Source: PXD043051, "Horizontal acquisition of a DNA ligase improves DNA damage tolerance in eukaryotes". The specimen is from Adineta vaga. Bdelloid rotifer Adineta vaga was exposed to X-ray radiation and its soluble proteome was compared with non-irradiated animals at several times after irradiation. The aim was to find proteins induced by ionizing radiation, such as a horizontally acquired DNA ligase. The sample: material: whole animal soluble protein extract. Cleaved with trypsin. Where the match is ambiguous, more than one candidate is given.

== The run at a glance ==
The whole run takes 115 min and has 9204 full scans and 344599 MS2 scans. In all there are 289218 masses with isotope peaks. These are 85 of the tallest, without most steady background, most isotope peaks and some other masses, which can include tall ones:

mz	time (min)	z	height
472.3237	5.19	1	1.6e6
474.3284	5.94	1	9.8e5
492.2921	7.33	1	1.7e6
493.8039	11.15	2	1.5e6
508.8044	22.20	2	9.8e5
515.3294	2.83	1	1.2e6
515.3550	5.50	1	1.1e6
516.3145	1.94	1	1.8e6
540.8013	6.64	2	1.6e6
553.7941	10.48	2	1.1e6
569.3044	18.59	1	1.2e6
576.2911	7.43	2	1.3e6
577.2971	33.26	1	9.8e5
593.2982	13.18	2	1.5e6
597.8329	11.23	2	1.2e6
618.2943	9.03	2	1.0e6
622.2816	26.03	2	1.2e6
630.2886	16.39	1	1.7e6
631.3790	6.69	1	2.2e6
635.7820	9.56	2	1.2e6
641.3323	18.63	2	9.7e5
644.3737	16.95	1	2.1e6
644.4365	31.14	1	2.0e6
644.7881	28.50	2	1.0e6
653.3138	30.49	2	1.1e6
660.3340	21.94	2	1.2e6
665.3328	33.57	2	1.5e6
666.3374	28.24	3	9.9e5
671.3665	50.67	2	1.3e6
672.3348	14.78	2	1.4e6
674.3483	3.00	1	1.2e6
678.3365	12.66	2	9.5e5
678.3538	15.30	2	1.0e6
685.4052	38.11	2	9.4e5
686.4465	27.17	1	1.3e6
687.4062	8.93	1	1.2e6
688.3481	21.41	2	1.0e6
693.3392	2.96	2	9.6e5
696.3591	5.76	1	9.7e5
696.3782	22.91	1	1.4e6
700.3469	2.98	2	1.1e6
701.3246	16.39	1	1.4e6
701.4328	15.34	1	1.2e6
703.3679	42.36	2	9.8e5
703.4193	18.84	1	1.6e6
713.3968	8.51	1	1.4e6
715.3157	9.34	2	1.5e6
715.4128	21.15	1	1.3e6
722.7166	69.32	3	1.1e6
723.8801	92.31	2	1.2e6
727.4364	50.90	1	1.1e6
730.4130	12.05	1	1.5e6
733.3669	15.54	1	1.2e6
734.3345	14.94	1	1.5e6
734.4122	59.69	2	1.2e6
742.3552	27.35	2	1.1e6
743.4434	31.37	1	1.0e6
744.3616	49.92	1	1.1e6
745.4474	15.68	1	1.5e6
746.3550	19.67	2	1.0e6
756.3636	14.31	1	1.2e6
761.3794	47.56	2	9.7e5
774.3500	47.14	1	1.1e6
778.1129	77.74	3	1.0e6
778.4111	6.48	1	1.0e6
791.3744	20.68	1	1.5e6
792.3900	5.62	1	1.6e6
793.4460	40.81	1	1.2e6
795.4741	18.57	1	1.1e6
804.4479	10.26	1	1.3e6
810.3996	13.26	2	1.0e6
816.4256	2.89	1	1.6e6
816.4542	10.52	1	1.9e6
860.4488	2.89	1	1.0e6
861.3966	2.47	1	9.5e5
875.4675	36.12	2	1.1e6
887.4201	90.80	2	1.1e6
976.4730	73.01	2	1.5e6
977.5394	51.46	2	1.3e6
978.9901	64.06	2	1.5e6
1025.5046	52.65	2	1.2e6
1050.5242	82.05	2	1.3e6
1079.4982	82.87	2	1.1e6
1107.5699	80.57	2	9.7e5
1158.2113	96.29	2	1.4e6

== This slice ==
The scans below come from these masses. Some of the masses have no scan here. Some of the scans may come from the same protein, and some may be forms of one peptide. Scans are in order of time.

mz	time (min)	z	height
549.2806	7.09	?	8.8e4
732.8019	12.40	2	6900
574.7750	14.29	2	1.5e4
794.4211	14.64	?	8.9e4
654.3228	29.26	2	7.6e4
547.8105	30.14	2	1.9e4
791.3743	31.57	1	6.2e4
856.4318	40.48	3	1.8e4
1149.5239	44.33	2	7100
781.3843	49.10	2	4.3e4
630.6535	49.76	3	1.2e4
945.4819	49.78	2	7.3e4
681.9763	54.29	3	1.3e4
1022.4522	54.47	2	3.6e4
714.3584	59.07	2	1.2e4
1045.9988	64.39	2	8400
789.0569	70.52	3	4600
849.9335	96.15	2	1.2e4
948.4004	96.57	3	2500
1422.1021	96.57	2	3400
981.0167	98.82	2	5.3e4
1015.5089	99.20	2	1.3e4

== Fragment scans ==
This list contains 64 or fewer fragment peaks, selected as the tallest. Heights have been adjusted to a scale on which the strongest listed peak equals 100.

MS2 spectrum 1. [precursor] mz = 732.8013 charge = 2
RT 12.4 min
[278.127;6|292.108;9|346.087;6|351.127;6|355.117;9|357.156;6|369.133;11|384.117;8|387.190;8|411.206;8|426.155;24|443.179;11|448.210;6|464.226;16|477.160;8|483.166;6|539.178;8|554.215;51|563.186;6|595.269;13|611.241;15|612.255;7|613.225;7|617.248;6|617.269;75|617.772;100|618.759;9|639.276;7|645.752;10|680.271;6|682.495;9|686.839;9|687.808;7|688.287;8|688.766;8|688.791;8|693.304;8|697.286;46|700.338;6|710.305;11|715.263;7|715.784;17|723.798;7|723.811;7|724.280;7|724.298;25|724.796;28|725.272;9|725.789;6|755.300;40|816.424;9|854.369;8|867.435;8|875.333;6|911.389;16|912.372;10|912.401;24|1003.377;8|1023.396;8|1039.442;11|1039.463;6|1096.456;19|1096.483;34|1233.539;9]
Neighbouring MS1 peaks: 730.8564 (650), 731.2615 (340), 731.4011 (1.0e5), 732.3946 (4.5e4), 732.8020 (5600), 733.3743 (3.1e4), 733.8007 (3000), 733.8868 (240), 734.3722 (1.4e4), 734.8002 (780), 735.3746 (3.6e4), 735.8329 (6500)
Assignment: AC(+57.02)HGQGVC(+57.02)MGMTR (99%)
Source protein: Uncharacterized protein (XAT740_LOCUS41435, A0A815VNP4, Adineta ricciae)
Fragment annotation: b3-H2O+ = 351.13 | int(C(+57.02)HG) = 355.12 | b3+ = 369.13 | b4+ = 426.16 | y4+ = 464.23 | b5+ = 554.22 | y5+ = 595.27 | b6+ = 611.24 | y11++ = 617.27 | y11++ M+1 = 617.77 | b12++ = 645.75 | y12-H2O++ = 688.29 | y12-NH3++ = 688.77 | y12-H2O++ M+1 = 688.79 | y12++ = 697.29 | b7+ = 710.31 | p-H2O++ = 723.80 | p-NH3++ = 724.28 | y6+ = 755.30 | y7+ = 854.37 | y8+ = 911.39 | y9+ = 1039.44 | y10+ = 1096.46 | y11+ = 1233.54

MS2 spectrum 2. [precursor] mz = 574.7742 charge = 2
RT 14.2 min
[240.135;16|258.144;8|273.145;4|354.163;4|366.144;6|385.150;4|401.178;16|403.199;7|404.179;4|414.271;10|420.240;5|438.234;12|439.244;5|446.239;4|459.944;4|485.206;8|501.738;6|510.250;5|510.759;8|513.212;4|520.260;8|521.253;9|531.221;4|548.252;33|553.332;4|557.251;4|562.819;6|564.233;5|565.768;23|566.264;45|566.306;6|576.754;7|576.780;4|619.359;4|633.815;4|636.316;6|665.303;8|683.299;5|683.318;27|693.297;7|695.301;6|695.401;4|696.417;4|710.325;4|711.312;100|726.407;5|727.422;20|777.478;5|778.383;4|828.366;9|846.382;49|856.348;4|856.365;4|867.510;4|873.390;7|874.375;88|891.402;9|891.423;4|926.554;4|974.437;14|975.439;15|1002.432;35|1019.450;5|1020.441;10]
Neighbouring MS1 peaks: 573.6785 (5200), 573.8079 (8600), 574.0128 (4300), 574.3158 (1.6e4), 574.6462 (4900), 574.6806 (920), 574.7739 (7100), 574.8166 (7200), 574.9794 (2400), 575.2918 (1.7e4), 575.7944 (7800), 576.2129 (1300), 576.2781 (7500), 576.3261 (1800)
Assignment: ERDFYYQK (85%)
Source protein: Microtubule-associated protein RP/EB family member 1 (EDS130_LOCUS18294, A0A814LTQ1, Adineta ricciae)
Fragment annotation: y2-NH3+ = 258.14 | b3+ = 401.18 | y3+ = 438.23 | y7-NH3++ = 501.74 | y7++ = 510.25 | b4-NH3+ = 531.22 | b4+ = 548.25 | p-H2O++ = 565.77 | p-NH3++ = 566.26 | a5+ = 683.32 | b5-H2O+ = 693.30 | b5+ = 711.31 | a6+ = 846.38 | b6-H2O+ = 856.37 | b6+ = 874.38 | a7+ = 974.44 | a7+ M+1 = 975.44 | b7+ = 1002.43

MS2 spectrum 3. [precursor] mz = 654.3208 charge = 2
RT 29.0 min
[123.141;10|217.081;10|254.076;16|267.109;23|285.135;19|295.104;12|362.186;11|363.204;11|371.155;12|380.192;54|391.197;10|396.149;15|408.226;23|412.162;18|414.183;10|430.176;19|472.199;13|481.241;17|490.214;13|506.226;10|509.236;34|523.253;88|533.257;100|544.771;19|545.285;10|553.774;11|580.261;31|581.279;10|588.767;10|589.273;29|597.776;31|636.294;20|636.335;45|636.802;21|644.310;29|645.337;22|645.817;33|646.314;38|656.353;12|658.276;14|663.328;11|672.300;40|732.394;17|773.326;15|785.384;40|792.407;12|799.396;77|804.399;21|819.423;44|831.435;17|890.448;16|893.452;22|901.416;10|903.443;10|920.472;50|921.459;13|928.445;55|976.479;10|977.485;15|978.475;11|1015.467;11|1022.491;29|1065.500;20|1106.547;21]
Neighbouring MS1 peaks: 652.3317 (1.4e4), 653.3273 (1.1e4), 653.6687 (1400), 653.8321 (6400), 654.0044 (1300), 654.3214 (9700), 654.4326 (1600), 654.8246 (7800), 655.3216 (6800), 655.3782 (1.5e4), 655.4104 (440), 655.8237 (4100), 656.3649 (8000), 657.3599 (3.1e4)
Assignment: LEHEYIN(+0.98)NFK (98%)
Source protein: Microtubule-associated protein RP/EB family member 1 (EDS130_LOCUS18294, A0A814LTQ1, Adineta ricciae)
Fragment annotation: int(EH) = 267.11 | b3-H2O+ = 362.19 | b3+ = 380.19 | y3-NH3+ = 391.20 | int(EHE) = 396.15 | y3+ = 408.23 | int(HEY-H2O) = 412.16 | int(HEY) = 430.18 | a4+ = 481.24 | y4-NH3+ = 506.23 | b4+ = 509.24 | y4+ = 523.25 | y8++ = 533.26 | y9-H2O++ = 588.77 | y9++ = 597.78 | y5+ = 636.34 | b5+ = 672.30 | b6+ = 785.38 | y6+ = 799.40 | y7+ = 928.45 | y8+ = 1065.50

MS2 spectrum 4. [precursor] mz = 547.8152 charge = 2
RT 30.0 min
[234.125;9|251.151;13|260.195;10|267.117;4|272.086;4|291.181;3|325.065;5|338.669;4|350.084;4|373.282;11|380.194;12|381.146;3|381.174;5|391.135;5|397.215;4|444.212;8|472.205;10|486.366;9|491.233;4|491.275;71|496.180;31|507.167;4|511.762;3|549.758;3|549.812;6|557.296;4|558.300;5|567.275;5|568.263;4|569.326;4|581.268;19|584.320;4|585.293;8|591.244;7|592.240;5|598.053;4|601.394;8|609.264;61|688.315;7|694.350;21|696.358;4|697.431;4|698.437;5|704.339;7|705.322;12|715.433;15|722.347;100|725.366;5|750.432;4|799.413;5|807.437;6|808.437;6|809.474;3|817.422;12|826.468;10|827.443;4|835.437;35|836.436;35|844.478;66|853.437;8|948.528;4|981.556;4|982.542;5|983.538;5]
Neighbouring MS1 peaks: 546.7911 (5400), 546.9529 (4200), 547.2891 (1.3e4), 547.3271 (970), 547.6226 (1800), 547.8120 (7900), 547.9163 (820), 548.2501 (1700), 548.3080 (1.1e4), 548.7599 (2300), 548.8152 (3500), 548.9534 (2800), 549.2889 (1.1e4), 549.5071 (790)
Assignment: none found

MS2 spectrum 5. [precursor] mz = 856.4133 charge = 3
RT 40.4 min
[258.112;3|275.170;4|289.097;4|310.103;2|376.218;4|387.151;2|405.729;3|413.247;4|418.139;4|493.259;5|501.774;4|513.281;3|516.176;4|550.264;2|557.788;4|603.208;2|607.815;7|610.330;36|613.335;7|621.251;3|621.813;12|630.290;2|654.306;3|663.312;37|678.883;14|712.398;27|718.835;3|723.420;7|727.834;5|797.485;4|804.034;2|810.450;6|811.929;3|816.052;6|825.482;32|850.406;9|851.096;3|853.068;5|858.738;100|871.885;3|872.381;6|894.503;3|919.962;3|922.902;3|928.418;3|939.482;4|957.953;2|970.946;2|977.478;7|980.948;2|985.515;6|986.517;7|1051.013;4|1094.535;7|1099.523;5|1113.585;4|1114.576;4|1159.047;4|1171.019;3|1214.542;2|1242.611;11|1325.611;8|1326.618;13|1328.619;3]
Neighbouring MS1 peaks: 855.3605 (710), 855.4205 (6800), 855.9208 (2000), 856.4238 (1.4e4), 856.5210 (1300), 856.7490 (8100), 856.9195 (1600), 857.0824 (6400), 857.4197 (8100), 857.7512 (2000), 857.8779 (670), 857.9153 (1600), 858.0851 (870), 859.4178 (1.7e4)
Assignment: LRDVEVIC(+57.02)QEPEC(+57.02)ESLPHTQK (99%)
Source protein: a variant or close relative of Microtubule-associated protein RP/EB family member 1 (EDS130_LOCUS18294, A0A814LTQ1, Adineta ricciae)
Fragment annotation: y2+ = 275.17 | int(C(+57.02)Q) = 289.10 | y3+ = 376.22 | y7++ = 405.73 | b7++ = 413.25 | int(C(+57.02)QE) = 418.14 | b8++ = 493.26 | y4+ = 513.28 | int(EPEC(+57.02)) = 516.18 | y9++ = 550.26 | int(PEC(+57.02)ES) = 603.21 | y5+ = 610.33 | b5+ = 613.34 | b10++ = 621.81 | y11-H2O++ = 654.31 | y11++ = 663.31 | b6+ = 712.40 | y12-H2O++ = 718.84 | y6+ = 723.42 | y12++ = 727.83 | a7+ = 797.49 | y7+ = 810.45 | b7+ = 825.48 | p-H2O+++ = 850.41 | y14++ = 871.89 | y14++ M+1 = 872.38 | b15++ = 922.90 | y15++ = 928.42 | y8+ = 939.48 | b16-NH3++ = 970.95 | b8+ = 985.52 | y9+ = 1099.52 | b9+ = 1113.59 | b10+ = 1242.61 | y11+ = 1325.61 | y11+ M+1 = 1326.62

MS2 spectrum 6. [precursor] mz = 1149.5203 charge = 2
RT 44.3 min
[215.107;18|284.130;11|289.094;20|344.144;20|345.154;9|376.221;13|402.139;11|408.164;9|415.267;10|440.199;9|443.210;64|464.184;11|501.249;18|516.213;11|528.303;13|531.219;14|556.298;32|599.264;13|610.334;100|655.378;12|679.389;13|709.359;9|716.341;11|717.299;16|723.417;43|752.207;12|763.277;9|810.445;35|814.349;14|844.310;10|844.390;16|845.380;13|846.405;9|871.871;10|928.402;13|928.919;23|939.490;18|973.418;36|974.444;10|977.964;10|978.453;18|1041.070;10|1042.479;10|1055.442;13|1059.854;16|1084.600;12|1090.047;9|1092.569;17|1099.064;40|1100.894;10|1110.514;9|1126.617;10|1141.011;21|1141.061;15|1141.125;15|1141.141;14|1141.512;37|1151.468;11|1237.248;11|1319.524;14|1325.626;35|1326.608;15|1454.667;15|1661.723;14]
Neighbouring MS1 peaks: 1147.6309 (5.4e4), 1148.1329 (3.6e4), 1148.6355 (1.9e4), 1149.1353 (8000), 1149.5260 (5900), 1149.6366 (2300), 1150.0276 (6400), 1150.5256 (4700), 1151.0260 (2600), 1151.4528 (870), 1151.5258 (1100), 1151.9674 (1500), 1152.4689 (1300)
Against scan 5, the neutral mass is about 269.19 Da lighter. Shared peaks include that scan's y3+, y5+, y6+, y7+, y8+, y11+, y14++ and y15++. Moved by the same mass: that scan's b5+ to 344.14 (b3+ here), b6+ to 443.21 (b4+ here), b7+ to 556.30 (b5+ here), b9+ to 844.39 (b7+ here), b10+ to 973.42 (b8+ here).
Assignment: DVEVIC(+57.02)QEPEC(+57.02)ESLPHTQK (99%)
Source protein: a variant or close relative of Microtubule-associated protein RP/EB family member 1 (EDS130_LOCUS18294, A0A814LTQ1, Adineta ricciae)
Fragment annotation: b3+ = 344.14 | y3+ = 376.22 | b4+ = 443.21 | int(VIC(+57.02)Q) = 501.25 | a5+ = 528.30 | b5+ = 556.30 | y5+ = 610.33 | b6+ = 716.34 | y6+ = 723.42 | y7+ = 810.45 | b7+ = 844.39 | y14++ = 871.87 | y15++ = 928.40 | y8+ = 939.49 | b8+ = 973.42 | y16++ = 977.96 | y17++ = 1042.48 | p-NH3++ = 1141.01 | y11+ = 1325.63 | y12+ = 1454.67

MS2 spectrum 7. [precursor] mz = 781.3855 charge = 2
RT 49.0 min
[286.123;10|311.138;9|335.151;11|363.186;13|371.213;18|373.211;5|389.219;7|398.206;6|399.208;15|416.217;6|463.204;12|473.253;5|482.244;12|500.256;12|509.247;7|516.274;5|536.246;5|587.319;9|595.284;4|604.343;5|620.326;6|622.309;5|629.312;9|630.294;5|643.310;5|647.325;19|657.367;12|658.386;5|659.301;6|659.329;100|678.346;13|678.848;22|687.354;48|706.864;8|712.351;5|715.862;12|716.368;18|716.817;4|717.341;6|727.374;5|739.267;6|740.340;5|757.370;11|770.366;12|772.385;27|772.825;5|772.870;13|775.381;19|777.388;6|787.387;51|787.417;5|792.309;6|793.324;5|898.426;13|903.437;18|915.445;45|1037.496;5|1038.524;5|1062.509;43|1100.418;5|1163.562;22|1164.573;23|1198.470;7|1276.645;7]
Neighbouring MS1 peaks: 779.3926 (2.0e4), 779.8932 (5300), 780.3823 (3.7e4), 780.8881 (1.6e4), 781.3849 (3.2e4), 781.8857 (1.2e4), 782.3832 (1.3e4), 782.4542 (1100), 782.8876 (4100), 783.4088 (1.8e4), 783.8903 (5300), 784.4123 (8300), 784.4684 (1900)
Assignment: MGPLTFQQPVQC(+57.02)R (99%)
Source protein: Uncharacterized protein (XAT740_LOCUS41435, A0A815VNP4, Adineta ricciae)
Fragment annotation: b3+ = 286.12 | y2+ = 335.15 | a4+ = 371.21 | b4+ = 399.21 | y3+ = 463.20 | b5-H2O+ = 482.24 | b5+ = 500.26 | int(PLTFQ) = 587.32 | b6-H2O+ = 629.31 | b6+ = 647.33 | y5+ = 659.33 | y11-H2O++ = 678.35 | y11-NH3++ = 678.85 | y11++ = 687.35 | y12-H2O++ = 706.86 | y12++ = 715.86 | y12++ M+1 = 716.37 | b7-H2O+ = 757.37 | y6-NH3+ = 770.37 | p-H2O++ = 772.39 | p-NH3++ = 772.87 | b7+ = 775.38 | y6+ = 787.39 | y7-NH3+ = 898.43 | b8+ = 903.44 | y7+ = 915.45 | y8+ = 1062.51 | y9+ = 1163.56 | y9+ M+1 = 1164.57 | y10+ = 1276.65

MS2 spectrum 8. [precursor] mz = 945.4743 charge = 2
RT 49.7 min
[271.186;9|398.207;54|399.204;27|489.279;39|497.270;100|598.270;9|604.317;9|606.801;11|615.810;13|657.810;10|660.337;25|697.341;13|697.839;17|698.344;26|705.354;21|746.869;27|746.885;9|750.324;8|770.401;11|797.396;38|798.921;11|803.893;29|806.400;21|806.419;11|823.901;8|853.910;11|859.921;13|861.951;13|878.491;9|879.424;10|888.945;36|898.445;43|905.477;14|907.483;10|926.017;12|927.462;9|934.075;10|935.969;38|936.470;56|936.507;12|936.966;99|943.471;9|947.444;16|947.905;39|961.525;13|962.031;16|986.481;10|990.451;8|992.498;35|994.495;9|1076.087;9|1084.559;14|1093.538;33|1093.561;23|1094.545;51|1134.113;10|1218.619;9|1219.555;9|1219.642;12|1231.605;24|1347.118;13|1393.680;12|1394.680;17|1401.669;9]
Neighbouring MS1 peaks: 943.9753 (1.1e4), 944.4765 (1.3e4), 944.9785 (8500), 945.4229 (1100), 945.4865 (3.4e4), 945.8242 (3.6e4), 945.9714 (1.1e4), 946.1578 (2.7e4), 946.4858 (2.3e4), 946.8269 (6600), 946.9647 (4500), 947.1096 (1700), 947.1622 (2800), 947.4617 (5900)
Assignment: (+42.01)-AAVNVYHTSVTTDNLSR (99%)
Source protein: Microtubule-associated protein RP/EB family member 1 (EDS130_LOCUS18294, A0A814LTQ1, Adineta ricciae)
Fragment annotation: b4+ = 398.21 | y4+ = 489.28 | b5+ = 497.27 | y11-H2O++ = 606.80 | y11++ = 615.81 | b6+ = 660.34 | y12++ = 697.34 | y12++ M+1 = 697.84 | y12++ M+2 = 698.34 | y6+ = 705.35 | y13++ = 746.87 | b7+ = 797.40 | y14++ = 803.89 | y7+ = 806.40 | y16++ = 888.95 | b8+ = 898.45 | y8+ = 905.48 | p-H2O++ = 936.47 | p-NH3++ = 936.97 | y9+ = 992.50 | b10+ = 1084.56 | y10+ = 1093.54 | y12+ = 1393.68 | y12+ M+1 = 1394.68 | b13+ = 1401.67

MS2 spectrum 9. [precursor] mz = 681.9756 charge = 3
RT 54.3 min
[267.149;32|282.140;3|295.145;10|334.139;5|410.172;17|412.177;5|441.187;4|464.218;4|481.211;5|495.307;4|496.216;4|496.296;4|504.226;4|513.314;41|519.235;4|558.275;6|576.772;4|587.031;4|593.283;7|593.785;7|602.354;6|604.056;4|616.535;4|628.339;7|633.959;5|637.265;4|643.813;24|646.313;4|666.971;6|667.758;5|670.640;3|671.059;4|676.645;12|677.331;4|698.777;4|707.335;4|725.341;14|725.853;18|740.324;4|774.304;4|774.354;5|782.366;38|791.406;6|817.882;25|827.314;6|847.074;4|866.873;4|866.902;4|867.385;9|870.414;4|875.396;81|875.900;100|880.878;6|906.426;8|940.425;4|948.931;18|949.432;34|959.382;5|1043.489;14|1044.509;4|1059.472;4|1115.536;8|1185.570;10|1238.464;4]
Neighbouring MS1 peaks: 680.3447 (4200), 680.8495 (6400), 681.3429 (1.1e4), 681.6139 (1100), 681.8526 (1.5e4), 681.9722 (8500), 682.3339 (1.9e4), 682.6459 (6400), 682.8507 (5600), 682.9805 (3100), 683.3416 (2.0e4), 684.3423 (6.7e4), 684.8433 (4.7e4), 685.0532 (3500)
Assignment: FFDANYTAAHDYDPVAAR (99%)
Source protein: Microtubule-associated protein RP/EB family member 1 (EDS130_LOCUS18294, A0A814LTQ1, Adineta ricciae)
Fragment annotation: a2+ = 267.15 | b2+ = 295.15 | int(FDA) = 334.14 | b3+ = 410.17 | b4+ = 481.21 | y5-NH3+ = 496.30 | y5+ = 513.31 | y11++ = 593.28 | y11++ M+1 = 593.79 | y6+ = 628.34 | y12++ = 643.81 | y13++ = 725.34 | y14++ = 782.37 | y7+ = 791.41 | y15++ = 817.88 | y16-NH3++ = 866.87 | y16++ = 875.40 | y16++ M+1 = 875.90 | y8+ = 906.43 | y17-NH3++ = 940.43 | y17++ = 948.93 | y17++ M+1 = 949.43 | y9+ = 1043.49 | y11+ = 1185.57

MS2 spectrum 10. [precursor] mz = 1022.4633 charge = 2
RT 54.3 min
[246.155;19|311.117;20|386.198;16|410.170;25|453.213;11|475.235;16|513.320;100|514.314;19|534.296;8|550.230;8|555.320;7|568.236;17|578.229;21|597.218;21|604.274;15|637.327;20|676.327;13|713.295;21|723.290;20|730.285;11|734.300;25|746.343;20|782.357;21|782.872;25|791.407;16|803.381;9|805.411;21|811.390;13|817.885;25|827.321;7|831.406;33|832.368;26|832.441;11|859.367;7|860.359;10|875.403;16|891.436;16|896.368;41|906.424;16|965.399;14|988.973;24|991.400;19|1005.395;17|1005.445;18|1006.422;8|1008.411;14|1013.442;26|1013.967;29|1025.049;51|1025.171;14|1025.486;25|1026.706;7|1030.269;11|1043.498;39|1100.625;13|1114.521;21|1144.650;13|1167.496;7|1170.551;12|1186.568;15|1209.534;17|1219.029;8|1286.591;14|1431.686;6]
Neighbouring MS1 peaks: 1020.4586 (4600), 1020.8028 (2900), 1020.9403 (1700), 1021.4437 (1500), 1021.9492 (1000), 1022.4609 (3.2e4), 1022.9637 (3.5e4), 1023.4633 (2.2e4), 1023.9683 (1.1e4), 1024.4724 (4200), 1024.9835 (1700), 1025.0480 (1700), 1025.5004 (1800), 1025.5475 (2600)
The same neutral mass as scan 9, at another charge and at about the same time. Recurring here: scan 9's b3+, y5+, y7+, y8+, y9+, y14++, y15++ and y16++.
Assignment: FFDANYTAAHDYDPVAAR (99%)
Source protein: Microtubule-associated protein RP/EB family member 1 (EDS130_LOCUS18294, A0A814LTQ1, Adineta ricciae)
Fragment annotation: y2+ = 246.16 | b3+ = 410.17 | y5+ = 513.32 | b5-NH3+ = 578.23 | y14++ = 782.36 | y7+ = 791.41 | y15++ = 817.89 | b7+ = 859.37 | y16++ = 875.40 | y8+ = 906.42 | p-H2O++ = 1013.44 | p-NH3++ = 1013.97 | y9-H2O+ = 1025.49 | y9+ = 1043.50 | y10+ = 1114.52 | y12+ = 1286.59 | y13-H2O+ = 1431.69

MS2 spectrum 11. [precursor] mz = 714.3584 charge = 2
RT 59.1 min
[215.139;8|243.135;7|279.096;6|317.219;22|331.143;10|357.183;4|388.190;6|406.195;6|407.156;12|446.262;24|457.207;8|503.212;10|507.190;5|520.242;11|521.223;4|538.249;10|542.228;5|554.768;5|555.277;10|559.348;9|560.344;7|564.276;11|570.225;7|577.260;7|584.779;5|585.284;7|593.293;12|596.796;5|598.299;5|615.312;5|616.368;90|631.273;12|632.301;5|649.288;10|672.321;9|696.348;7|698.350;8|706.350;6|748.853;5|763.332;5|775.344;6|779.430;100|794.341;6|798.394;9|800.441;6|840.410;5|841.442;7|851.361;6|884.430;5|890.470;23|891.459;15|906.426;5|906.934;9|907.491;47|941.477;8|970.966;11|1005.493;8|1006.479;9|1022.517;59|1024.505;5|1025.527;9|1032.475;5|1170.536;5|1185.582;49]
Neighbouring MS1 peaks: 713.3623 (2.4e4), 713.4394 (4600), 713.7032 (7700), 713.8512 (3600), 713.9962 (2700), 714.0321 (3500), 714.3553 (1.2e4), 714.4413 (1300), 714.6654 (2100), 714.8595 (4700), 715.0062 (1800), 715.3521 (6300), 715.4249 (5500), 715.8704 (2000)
Assignment: E(+14.02)VYDQYGLEGLK (90%)
Source protein: Uncharacterized protein (XAT740_LOCUS41435, A0A815VNP4, Adineta ricciae)
Fragment annotation: a2+ = 215.14 | b2+ = 243.14 | int(YD) = 279.10 | y3+ = 317.22 | b3-H2O+ = 388.19 | b3+ = 406.20 | int(YDQ) = 407.16 | y4+ = 446.26 | b4-H2O+ = 503.21 | b4+ = 521.22 | y5+ = 559.35 | int(YDQY) = 570.23 | y10-NH3++ = 584.78 | y10++ = 593.29 | y6+ = 616.37 | b5-H2O+ = 631.27 | b5+ = 649.29 | y7+ = 779.43 | b6-H2O+ = 794.34 | b7-H2O+ = 851.36 | y8-NH3+ = 890.47 | y8+ = 907.49 | y9-NH3+ = 1005.49 | y9+ = 1022.52 | y10+ = 1185.58

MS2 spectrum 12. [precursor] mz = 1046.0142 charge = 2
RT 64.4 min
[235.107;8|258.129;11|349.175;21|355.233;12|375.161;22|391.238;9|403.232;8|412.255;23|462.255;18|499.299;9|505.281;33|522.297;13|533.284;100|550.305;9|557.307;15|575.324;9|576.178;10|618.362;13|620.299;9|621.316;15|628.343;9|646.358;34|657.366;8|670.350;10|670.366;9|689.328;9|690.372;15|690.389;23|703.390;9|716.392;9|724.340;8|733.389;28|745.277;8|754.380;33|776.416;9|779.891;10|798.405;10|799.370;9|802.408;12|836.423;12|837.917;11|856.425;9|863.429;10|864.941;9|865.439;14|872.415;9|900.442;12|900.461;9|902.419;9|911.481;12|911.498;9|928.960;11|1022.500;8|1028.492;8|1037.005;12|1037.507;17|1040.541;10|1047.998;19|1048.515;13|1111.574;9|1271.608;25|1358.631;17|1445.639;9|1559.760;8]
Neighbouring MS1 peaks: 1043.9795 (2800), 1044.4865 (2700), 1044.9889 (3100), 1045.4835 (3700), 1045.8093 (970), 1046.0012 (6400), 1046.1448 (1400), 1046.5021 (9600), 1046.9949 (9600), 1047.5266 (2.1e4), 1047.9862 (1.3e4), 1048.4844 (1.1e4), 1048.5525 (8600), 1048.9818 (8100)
Assignment: AYGAGLLSSC(+57.02)AELQHALSDK (99%)
Source protein: Biopterin-dependent aromatic amino acid hydroxylase family profile domain-containing protein (EDS130_LOCUS198, A0A813MEQ4, Adineta ricciae)
Fragment annotation: b2+ = 235.11 | y3+ = 349.18 | int(AGLL) = 355.23 | y4+ = 462.26 | y5+ = 533.28 | a7+ = 618.36 | b7-H2O+ = 628.34 | b7+ = 646.36 | y6+ = 670.35 | b8+ = 733.39 | y14++ = 779.89 | y7+ = 798.41 | b9-H2O+ = 802.41 | y15++ = 836.42 | y16-NH3++ = 856.43 | b17-NH3++ = 863.43 | y16++ = 864.94 | y16++ M+1 = 865.44 | y17++ = 900.44 | y8+ = 911.50 | y18++ = 928.96 | p-H2O++ = 1037.01 | p-NH3++ = 1037.51 | y9+ = 1040.54 | y10+ = 1111.57 | y11+ = 1271.61 | y12+ = 1358.63

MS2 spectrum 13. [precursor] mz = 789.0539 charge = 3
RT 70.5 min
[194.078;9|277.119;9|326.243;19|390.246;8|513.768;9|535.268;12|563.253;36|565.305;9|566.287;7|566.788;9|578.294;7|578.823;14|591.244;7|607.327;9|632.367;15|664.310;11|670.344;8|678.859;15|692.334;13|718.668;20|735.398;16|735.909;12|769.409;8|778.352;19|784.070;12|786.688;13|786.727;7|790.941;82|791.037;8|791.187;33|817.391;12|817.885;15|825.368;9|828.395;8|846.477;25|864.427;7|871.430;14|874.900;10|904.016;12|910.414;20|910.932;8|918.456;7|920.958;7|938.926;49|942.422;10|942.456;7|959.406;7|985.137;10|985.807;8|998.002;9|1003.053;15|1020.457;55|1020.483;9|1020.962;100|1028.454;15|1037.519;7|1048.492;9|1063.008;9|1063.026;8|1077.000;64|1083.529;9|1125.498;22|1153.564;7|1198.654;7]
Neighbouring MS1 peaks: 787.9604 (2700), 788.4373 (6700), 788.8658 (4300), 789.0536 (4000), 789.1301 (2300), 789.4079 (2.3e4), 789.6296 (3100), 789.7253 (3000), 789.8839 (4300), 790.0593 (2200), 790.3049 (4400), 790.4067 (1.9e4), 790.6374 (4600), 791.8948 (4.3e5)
Assignment: VLLYGADLDADHPGFTDQVYR (90%)
Source protein: Biopterin-dependent aromatic amino acid hydroxylase family profile domain-containing protein (EDS130_LOCUS198, A0A813MEQ4, Adineta ricciae)
Fragment annotation: b3+ = 326.24 | y4+ = 565.31 | y14++ = 817.39 | y14++ M+1 = 817.89 | y15++ = 874.90 | y16++ = 910.41 | y17++ = 938.93 | y18++ = 1020.46 | y18++ M+1 = 1020.96 | y19++ = 1077.00

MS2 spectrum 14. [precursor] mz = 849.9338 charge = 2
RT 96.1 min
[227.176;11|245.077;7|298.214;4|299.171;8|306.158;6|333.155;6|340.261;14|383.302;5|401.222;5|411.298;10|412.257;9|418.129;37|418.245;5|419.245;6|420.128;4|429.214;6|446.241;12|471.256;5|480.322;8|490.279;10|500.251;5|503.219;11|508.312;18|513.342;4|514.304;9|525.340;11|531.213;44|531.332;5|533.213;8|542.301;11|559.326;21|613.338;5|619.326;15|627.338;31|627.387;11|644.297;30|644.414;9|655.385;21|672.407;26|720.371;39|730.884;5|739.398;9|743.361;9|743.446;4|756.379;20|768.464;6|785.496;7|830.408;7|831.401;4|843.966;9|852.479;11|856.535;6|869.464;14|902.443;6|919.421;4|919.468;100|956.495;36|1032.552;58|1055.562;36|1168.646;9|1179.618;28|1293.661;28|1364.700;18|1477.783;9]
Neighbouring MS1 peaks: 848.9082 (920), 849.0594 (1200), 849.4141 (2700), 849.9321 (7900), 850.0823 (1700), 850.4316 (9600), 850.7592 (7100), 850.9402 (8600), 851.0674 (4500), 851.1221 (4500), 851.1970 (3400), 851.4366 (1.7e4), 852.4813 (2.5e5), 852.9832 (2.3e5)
Assignment: (+42.01)-MEDIIVSLEPAFHR (99%)
Source protein: RETREG1-3/ARL6IP-like N-terminal reticulon-homology domain-containing protein (EDS130_LOCUS12221, A0A814W7J1, Adineta ricciae)
Fragment annotation: b3+ = 418.13 | a4+ = 503.22 | b4+ = 531.21 | y5+ = 627.34 | b5+ = 644.30 | b6+ = 743.36 | y6+ = 756.38 | y7+ = 869.46 | y8+ = 956.50 | y9+ = 1055.56 | y10+ = 1168.65

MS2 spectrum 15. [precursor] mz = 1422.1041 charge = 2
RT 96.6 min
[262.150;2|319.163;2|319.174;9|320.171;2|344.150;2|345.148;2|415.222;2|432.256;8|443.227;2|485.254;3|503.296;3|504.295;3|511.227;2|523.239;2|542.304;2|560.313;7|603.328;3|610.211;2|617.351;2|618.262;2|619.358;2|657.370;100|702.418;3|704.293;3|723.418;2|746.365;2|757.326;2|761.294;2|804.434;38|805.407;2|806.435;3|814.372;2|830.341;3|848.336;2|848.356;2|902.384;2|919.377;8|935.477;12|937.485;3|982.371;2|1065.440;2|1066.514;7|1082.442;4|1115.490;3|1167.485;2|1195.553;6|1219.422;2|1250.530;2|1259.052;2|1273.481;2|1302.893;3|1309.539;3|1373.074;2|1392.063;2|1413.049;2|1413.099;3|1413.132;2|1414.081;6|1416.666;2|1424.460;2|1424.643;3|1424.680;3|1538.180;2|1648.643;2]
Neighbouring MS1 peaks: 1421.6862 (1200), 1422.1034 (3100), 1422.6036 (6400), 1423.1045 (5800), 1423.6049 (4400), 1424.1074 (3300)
Assignment: VEDLC(+57.02)SGSAYC(+57.02)QFMEMMFPGAIGSR (99%)
Source protein: Microtubule-associated protein RP/EB family member 1 (EDS130_LOCUS18294, A0A814LTQ1, Adineta ricciae)
Fragment annotation: y2+ = 262.15 | y3+ = 319.17 | b3+ = 344.15 | y4-NH3+ = 415.22 | y4+ = 432.26 | y5+ = 503.30 | y6-H2O+ = 542.30 | y6+ = 560.31 | y7+ = 657.37 | b6+ = 704.29 | y8+ = 804.43 | b8-H2O+ = 830.34 | b8+ = 848.34 | b9+ = 919.38 | y9+ = 935.48 | y10+ = 1066.51 | b10+ = 1082.44 | y11+ = 1195.55 | y22++ = 1250.53 | p-H2O++ = 1413.10 | b14+ = 1648.64

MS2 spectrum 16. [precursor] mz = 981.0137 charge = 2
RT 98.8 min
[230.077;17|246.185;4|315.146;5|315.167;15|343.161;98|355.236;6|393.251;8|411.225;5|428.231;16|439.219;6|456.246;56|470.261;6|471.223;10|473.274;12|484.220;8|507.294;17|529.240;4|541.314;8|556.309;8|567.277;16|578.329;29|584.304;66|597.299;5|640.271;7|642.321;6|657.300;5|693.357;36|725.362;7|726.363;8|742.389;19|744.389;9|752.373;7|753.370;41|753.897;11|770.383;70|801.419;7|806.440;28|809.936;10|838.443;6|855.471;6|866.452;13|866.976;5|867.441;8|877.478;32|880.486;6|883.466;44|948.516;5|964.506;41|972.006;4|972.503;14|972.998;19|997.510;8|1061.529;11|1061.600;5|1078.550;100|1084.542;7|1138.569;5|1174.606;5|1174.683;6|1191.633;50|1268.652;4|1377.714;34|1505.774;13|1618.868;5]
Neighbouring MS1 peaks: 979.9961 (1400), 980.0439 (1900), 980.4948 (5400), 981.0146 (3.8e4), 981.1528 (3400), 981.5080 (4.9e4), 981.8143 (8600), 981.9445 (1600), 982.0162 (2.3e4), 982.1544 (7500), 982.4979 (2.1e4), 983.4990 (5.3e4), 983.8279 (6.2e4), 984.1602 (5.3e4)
Assignment: NDILQWINSALDANFVK (99%)
Source protein: a variant or close relative of Microtubule-associated protein RP/EB family member 1 (EDS130_LOCUS18294, A0A814LTQ1, Adineta ricciae)
Fragment annotation: b2+ = 230.08 | int(QW) = 315.15 | a3+ = 315.17 | b3+ = 343.16 | int(ILQ) = 355.24 | y3+ = 393.25 | int(LQW) = 428.23 | b4-NH3+ = 439.22 | b4+ = 456.25 | int(DILQ) = 470.26 | y4+ = 507.29 | int(ILQW) = 541.31 | a5+ = 556.31 | b5-NH3+ = 567.28 | y5+ = 578.33 | b5+ = 584.30 | y6+ = 693.36 | a6+ = 742.39 | y13-H2O++ = 744.39 | b6-H2O+ = 752.37 | b6+ = 770.38 | y14-NH3++ = 801.42 | y7+ = 806.44 | y14++ = 809.94 | a7+ = 855.47 | y8+ = 877.48 | b7+ = 883.47 | y9+ = 964.51 | p-H2O++ = 972.01 | p-NH3++ = 972.50 | p-NH3++ M+1 = 973.00 | b8+ = 997.51 | y10-NH3+ = 1061.53 | y10+ = 1078.55 | b9+ = 1084.54 | y11-NH3+ = 1174.61 | y11+ = 1191.63 | b11+ = 1268.65 | y12+ = 1377.71 | y13+ = 1505.77 | y14+ = 1618.87

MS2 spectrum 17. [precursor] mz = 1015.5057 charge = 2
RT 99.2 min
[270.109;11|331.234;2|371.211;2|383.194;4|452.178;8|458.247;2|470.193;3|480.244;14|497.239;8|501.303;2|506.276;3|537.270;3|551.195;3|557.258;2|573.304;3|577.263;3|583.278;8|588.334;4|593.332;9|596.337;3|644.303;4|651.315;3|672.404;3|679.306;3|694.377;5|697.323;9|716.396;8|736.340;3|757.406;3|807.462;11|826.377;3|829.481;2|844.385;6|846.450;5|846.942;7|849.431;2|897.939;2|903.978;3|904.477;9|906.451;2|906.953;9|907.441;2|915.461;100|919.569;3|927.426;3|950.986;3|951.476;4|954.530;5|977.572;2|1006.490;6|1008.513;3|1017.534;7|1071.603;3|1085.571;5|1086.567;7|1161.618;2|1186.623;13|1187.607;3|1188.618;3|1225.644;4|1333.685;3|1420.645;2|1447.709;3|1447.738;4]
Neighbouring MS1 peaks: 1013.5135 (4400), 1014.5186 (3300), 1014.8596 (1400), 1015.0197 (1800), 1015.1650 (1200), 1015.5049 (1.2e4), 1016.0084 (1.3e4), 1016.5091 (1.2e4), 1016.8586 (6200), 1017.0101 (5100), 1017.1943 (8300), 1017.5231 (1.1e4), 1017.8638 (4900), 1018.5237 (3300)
Assignment: EAPGDINFTMFLTLFGEK (80%) or EAPGDLNFTMFLTLFGEK (20%)
The I/L forms fit the peaks equally well.
Source protein: Calcium-transporting ATPase (VCS650_LOCUS19022, A0A814MNU5, Adineta steineri)
Fragment annotation, taking the likeliest candidate: int(PGD) = 270.11 | int(PGDI) = 383.19 | b5-H2O+ = 452.18 | b5+ = 470.19 | y4+ = 480.24 | int(PGDIN) = 497.24 | b6+ = 583.28 | y5+ = 593.33 | int(PGDINF) = 644.30 | b7-H2O+ = 679.31 | y6+ = 694.38 | b7+ = 697.32 | y7+ = 807.46 | b8-H2O+ = 826.38 | b8+ = 844.39 | y16-H2O++ = 906.45 | y16-NH3++ = 906.95 | y16++ = 915.46 | b9-H2O+ = 927.43 | y17++ = 950.99 | y8+ = 954.53 | p-H2O++ = 1006.49 | y9+ = 1085.57 | y9+ M+1 = 1086.57 | y10+ = 1186.62 | y11+ = 1333.69 | b13-NH3+ = 1420.65 | y12+ = 1447.74

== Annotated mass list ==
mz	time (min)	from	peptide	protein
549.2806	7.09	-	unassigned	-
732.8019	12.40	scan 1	AC(+57.02)HGQGVC(+57.02)MGMTR	Uncharacterized protein (A0A815VNP4)
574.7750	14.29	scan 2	ERDFYYQK	Microtubule-associated protein RP/EB family member 1 (A0A814LTQ1)
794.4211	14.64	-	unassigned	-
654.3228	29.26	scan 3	LEHEYIN(+0.98)NFK	Microtubule-associated protein RP/EB family member 1 (A0A814LTQ1)
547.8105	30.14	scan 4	unassigned	-
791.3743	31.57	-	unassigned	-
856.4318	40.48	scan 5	LRDVEVIC(+57.02)QEPEC(+57.02)ESLPHTQK	a variant or close relative of Microtubule-associated protein RP/EB family member 1 (A0A814LTQ1)
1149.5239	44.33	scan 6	DVEVIC(+57.02)QEPEC(+57.02)ESLPHTQK	a variant or close relative of Microtubule-associated protein RP/EB family member 1 (A0A814LTQ1)
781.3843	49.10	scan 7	MGPLTFQQPVQC(+57.02)R	Uncharacterized protein (A0A815VNP4)
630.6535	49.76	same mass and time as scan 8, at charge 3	(+42.01)-AAVNVYHTSVTTDNLSR	Microtubule-associated protein RP/EB family member 1 (A0A814LTQ1)
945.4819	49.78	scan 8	(+42.01)-AAVNVYHTSVTTDNLSR	Microtubule-associated protein RP/EB family member 1 (A0A814LTQ1)
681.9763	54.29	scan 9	FFDANYTAAHDYDPVAAR	Microtubule-associated protein RP/EB family member 1 (A0A814LTQ1)
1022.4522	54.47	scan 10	FFDANYTAAHDYDPVAAR	Microtubule-associated protein RP/EB family member 1 (A0A814LTQ1)
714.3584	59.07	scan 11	E(+14.02)VYDQYGLEGLK	Uncharacterized protein (A0A815VNP4)
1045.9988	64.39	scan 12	AYGAGLLSSC(+57.02)AELQHALSDK	Biopterin-dependent aromatic amino acid hydroxylase family profile domain-containing protein (A0A813MEQ4)
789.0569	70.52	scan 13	VLLYGADLDADHPGFTDQVYR	Biopterin-dependent aromatic amino acid hydroxylase family profile domain-containing protein (A0A813MEQ4)
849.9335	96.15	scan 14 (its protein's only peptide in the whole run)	(+42.01)-MEDIIVSLEPAFHR	RETREG1-3/ARL6IP-like N-terminal reticulon-homology domain-containing protein (A0A814W7J1) (rests on one peptide)
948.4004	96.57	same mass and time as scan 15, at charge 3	VEDLC(+57.02)SGSAYC(+57.02)QFMEMMFPGAIGSR	Microtubule-associated protein RP/EB family member 1 (A0A814LTQ1)
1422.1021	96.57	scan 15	VEDLC(+57.02)SGSAYC(+57.02)QFMEMMFPGAIGSR	Microtubule-associated protein RP/EB family member 1 (A0A814LTQ1)
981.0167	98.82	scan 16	NDILQWINSALDANFVK	a variant or close relative of Microtubule-associated protein RP/EB family member 1 (A0A814LTQ1)
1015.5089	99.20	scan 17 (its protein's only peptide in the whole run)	EAPGDINFTMFLTLFGEK (I or L uncertain)	Calcium-transporting ATPase (A0A814MNU5) (rests on one peptide)

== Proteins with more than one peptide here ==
- Scans 1, 7 and 11: 3 peptides of Uncharacterized protein (XAT740_LOCUS41435, A0A815VNP4, Adineta ricciae). These scans cover residues 69-80 and 162-187 of its 436 residues.
- Scans 2, 3, 5, 6, 8, 9, 10, 15 and 16: 8 peptides of Microtubule-associated protein RP/EB family member 1 (EDS130_LOCUS18294, A0A814LTQ1, Adineta ricciae) or of its close relatives.
- Scans 12 and 13: 2 peptides of Biopterin-dependent aromatic amino acid hydroxylase family profile domain-containing protein (EDS130_LOCUS198, A0A813MEQ4, Adineta ricciae). These scans cover residues 407-427 and 614-633 of its 731 residues.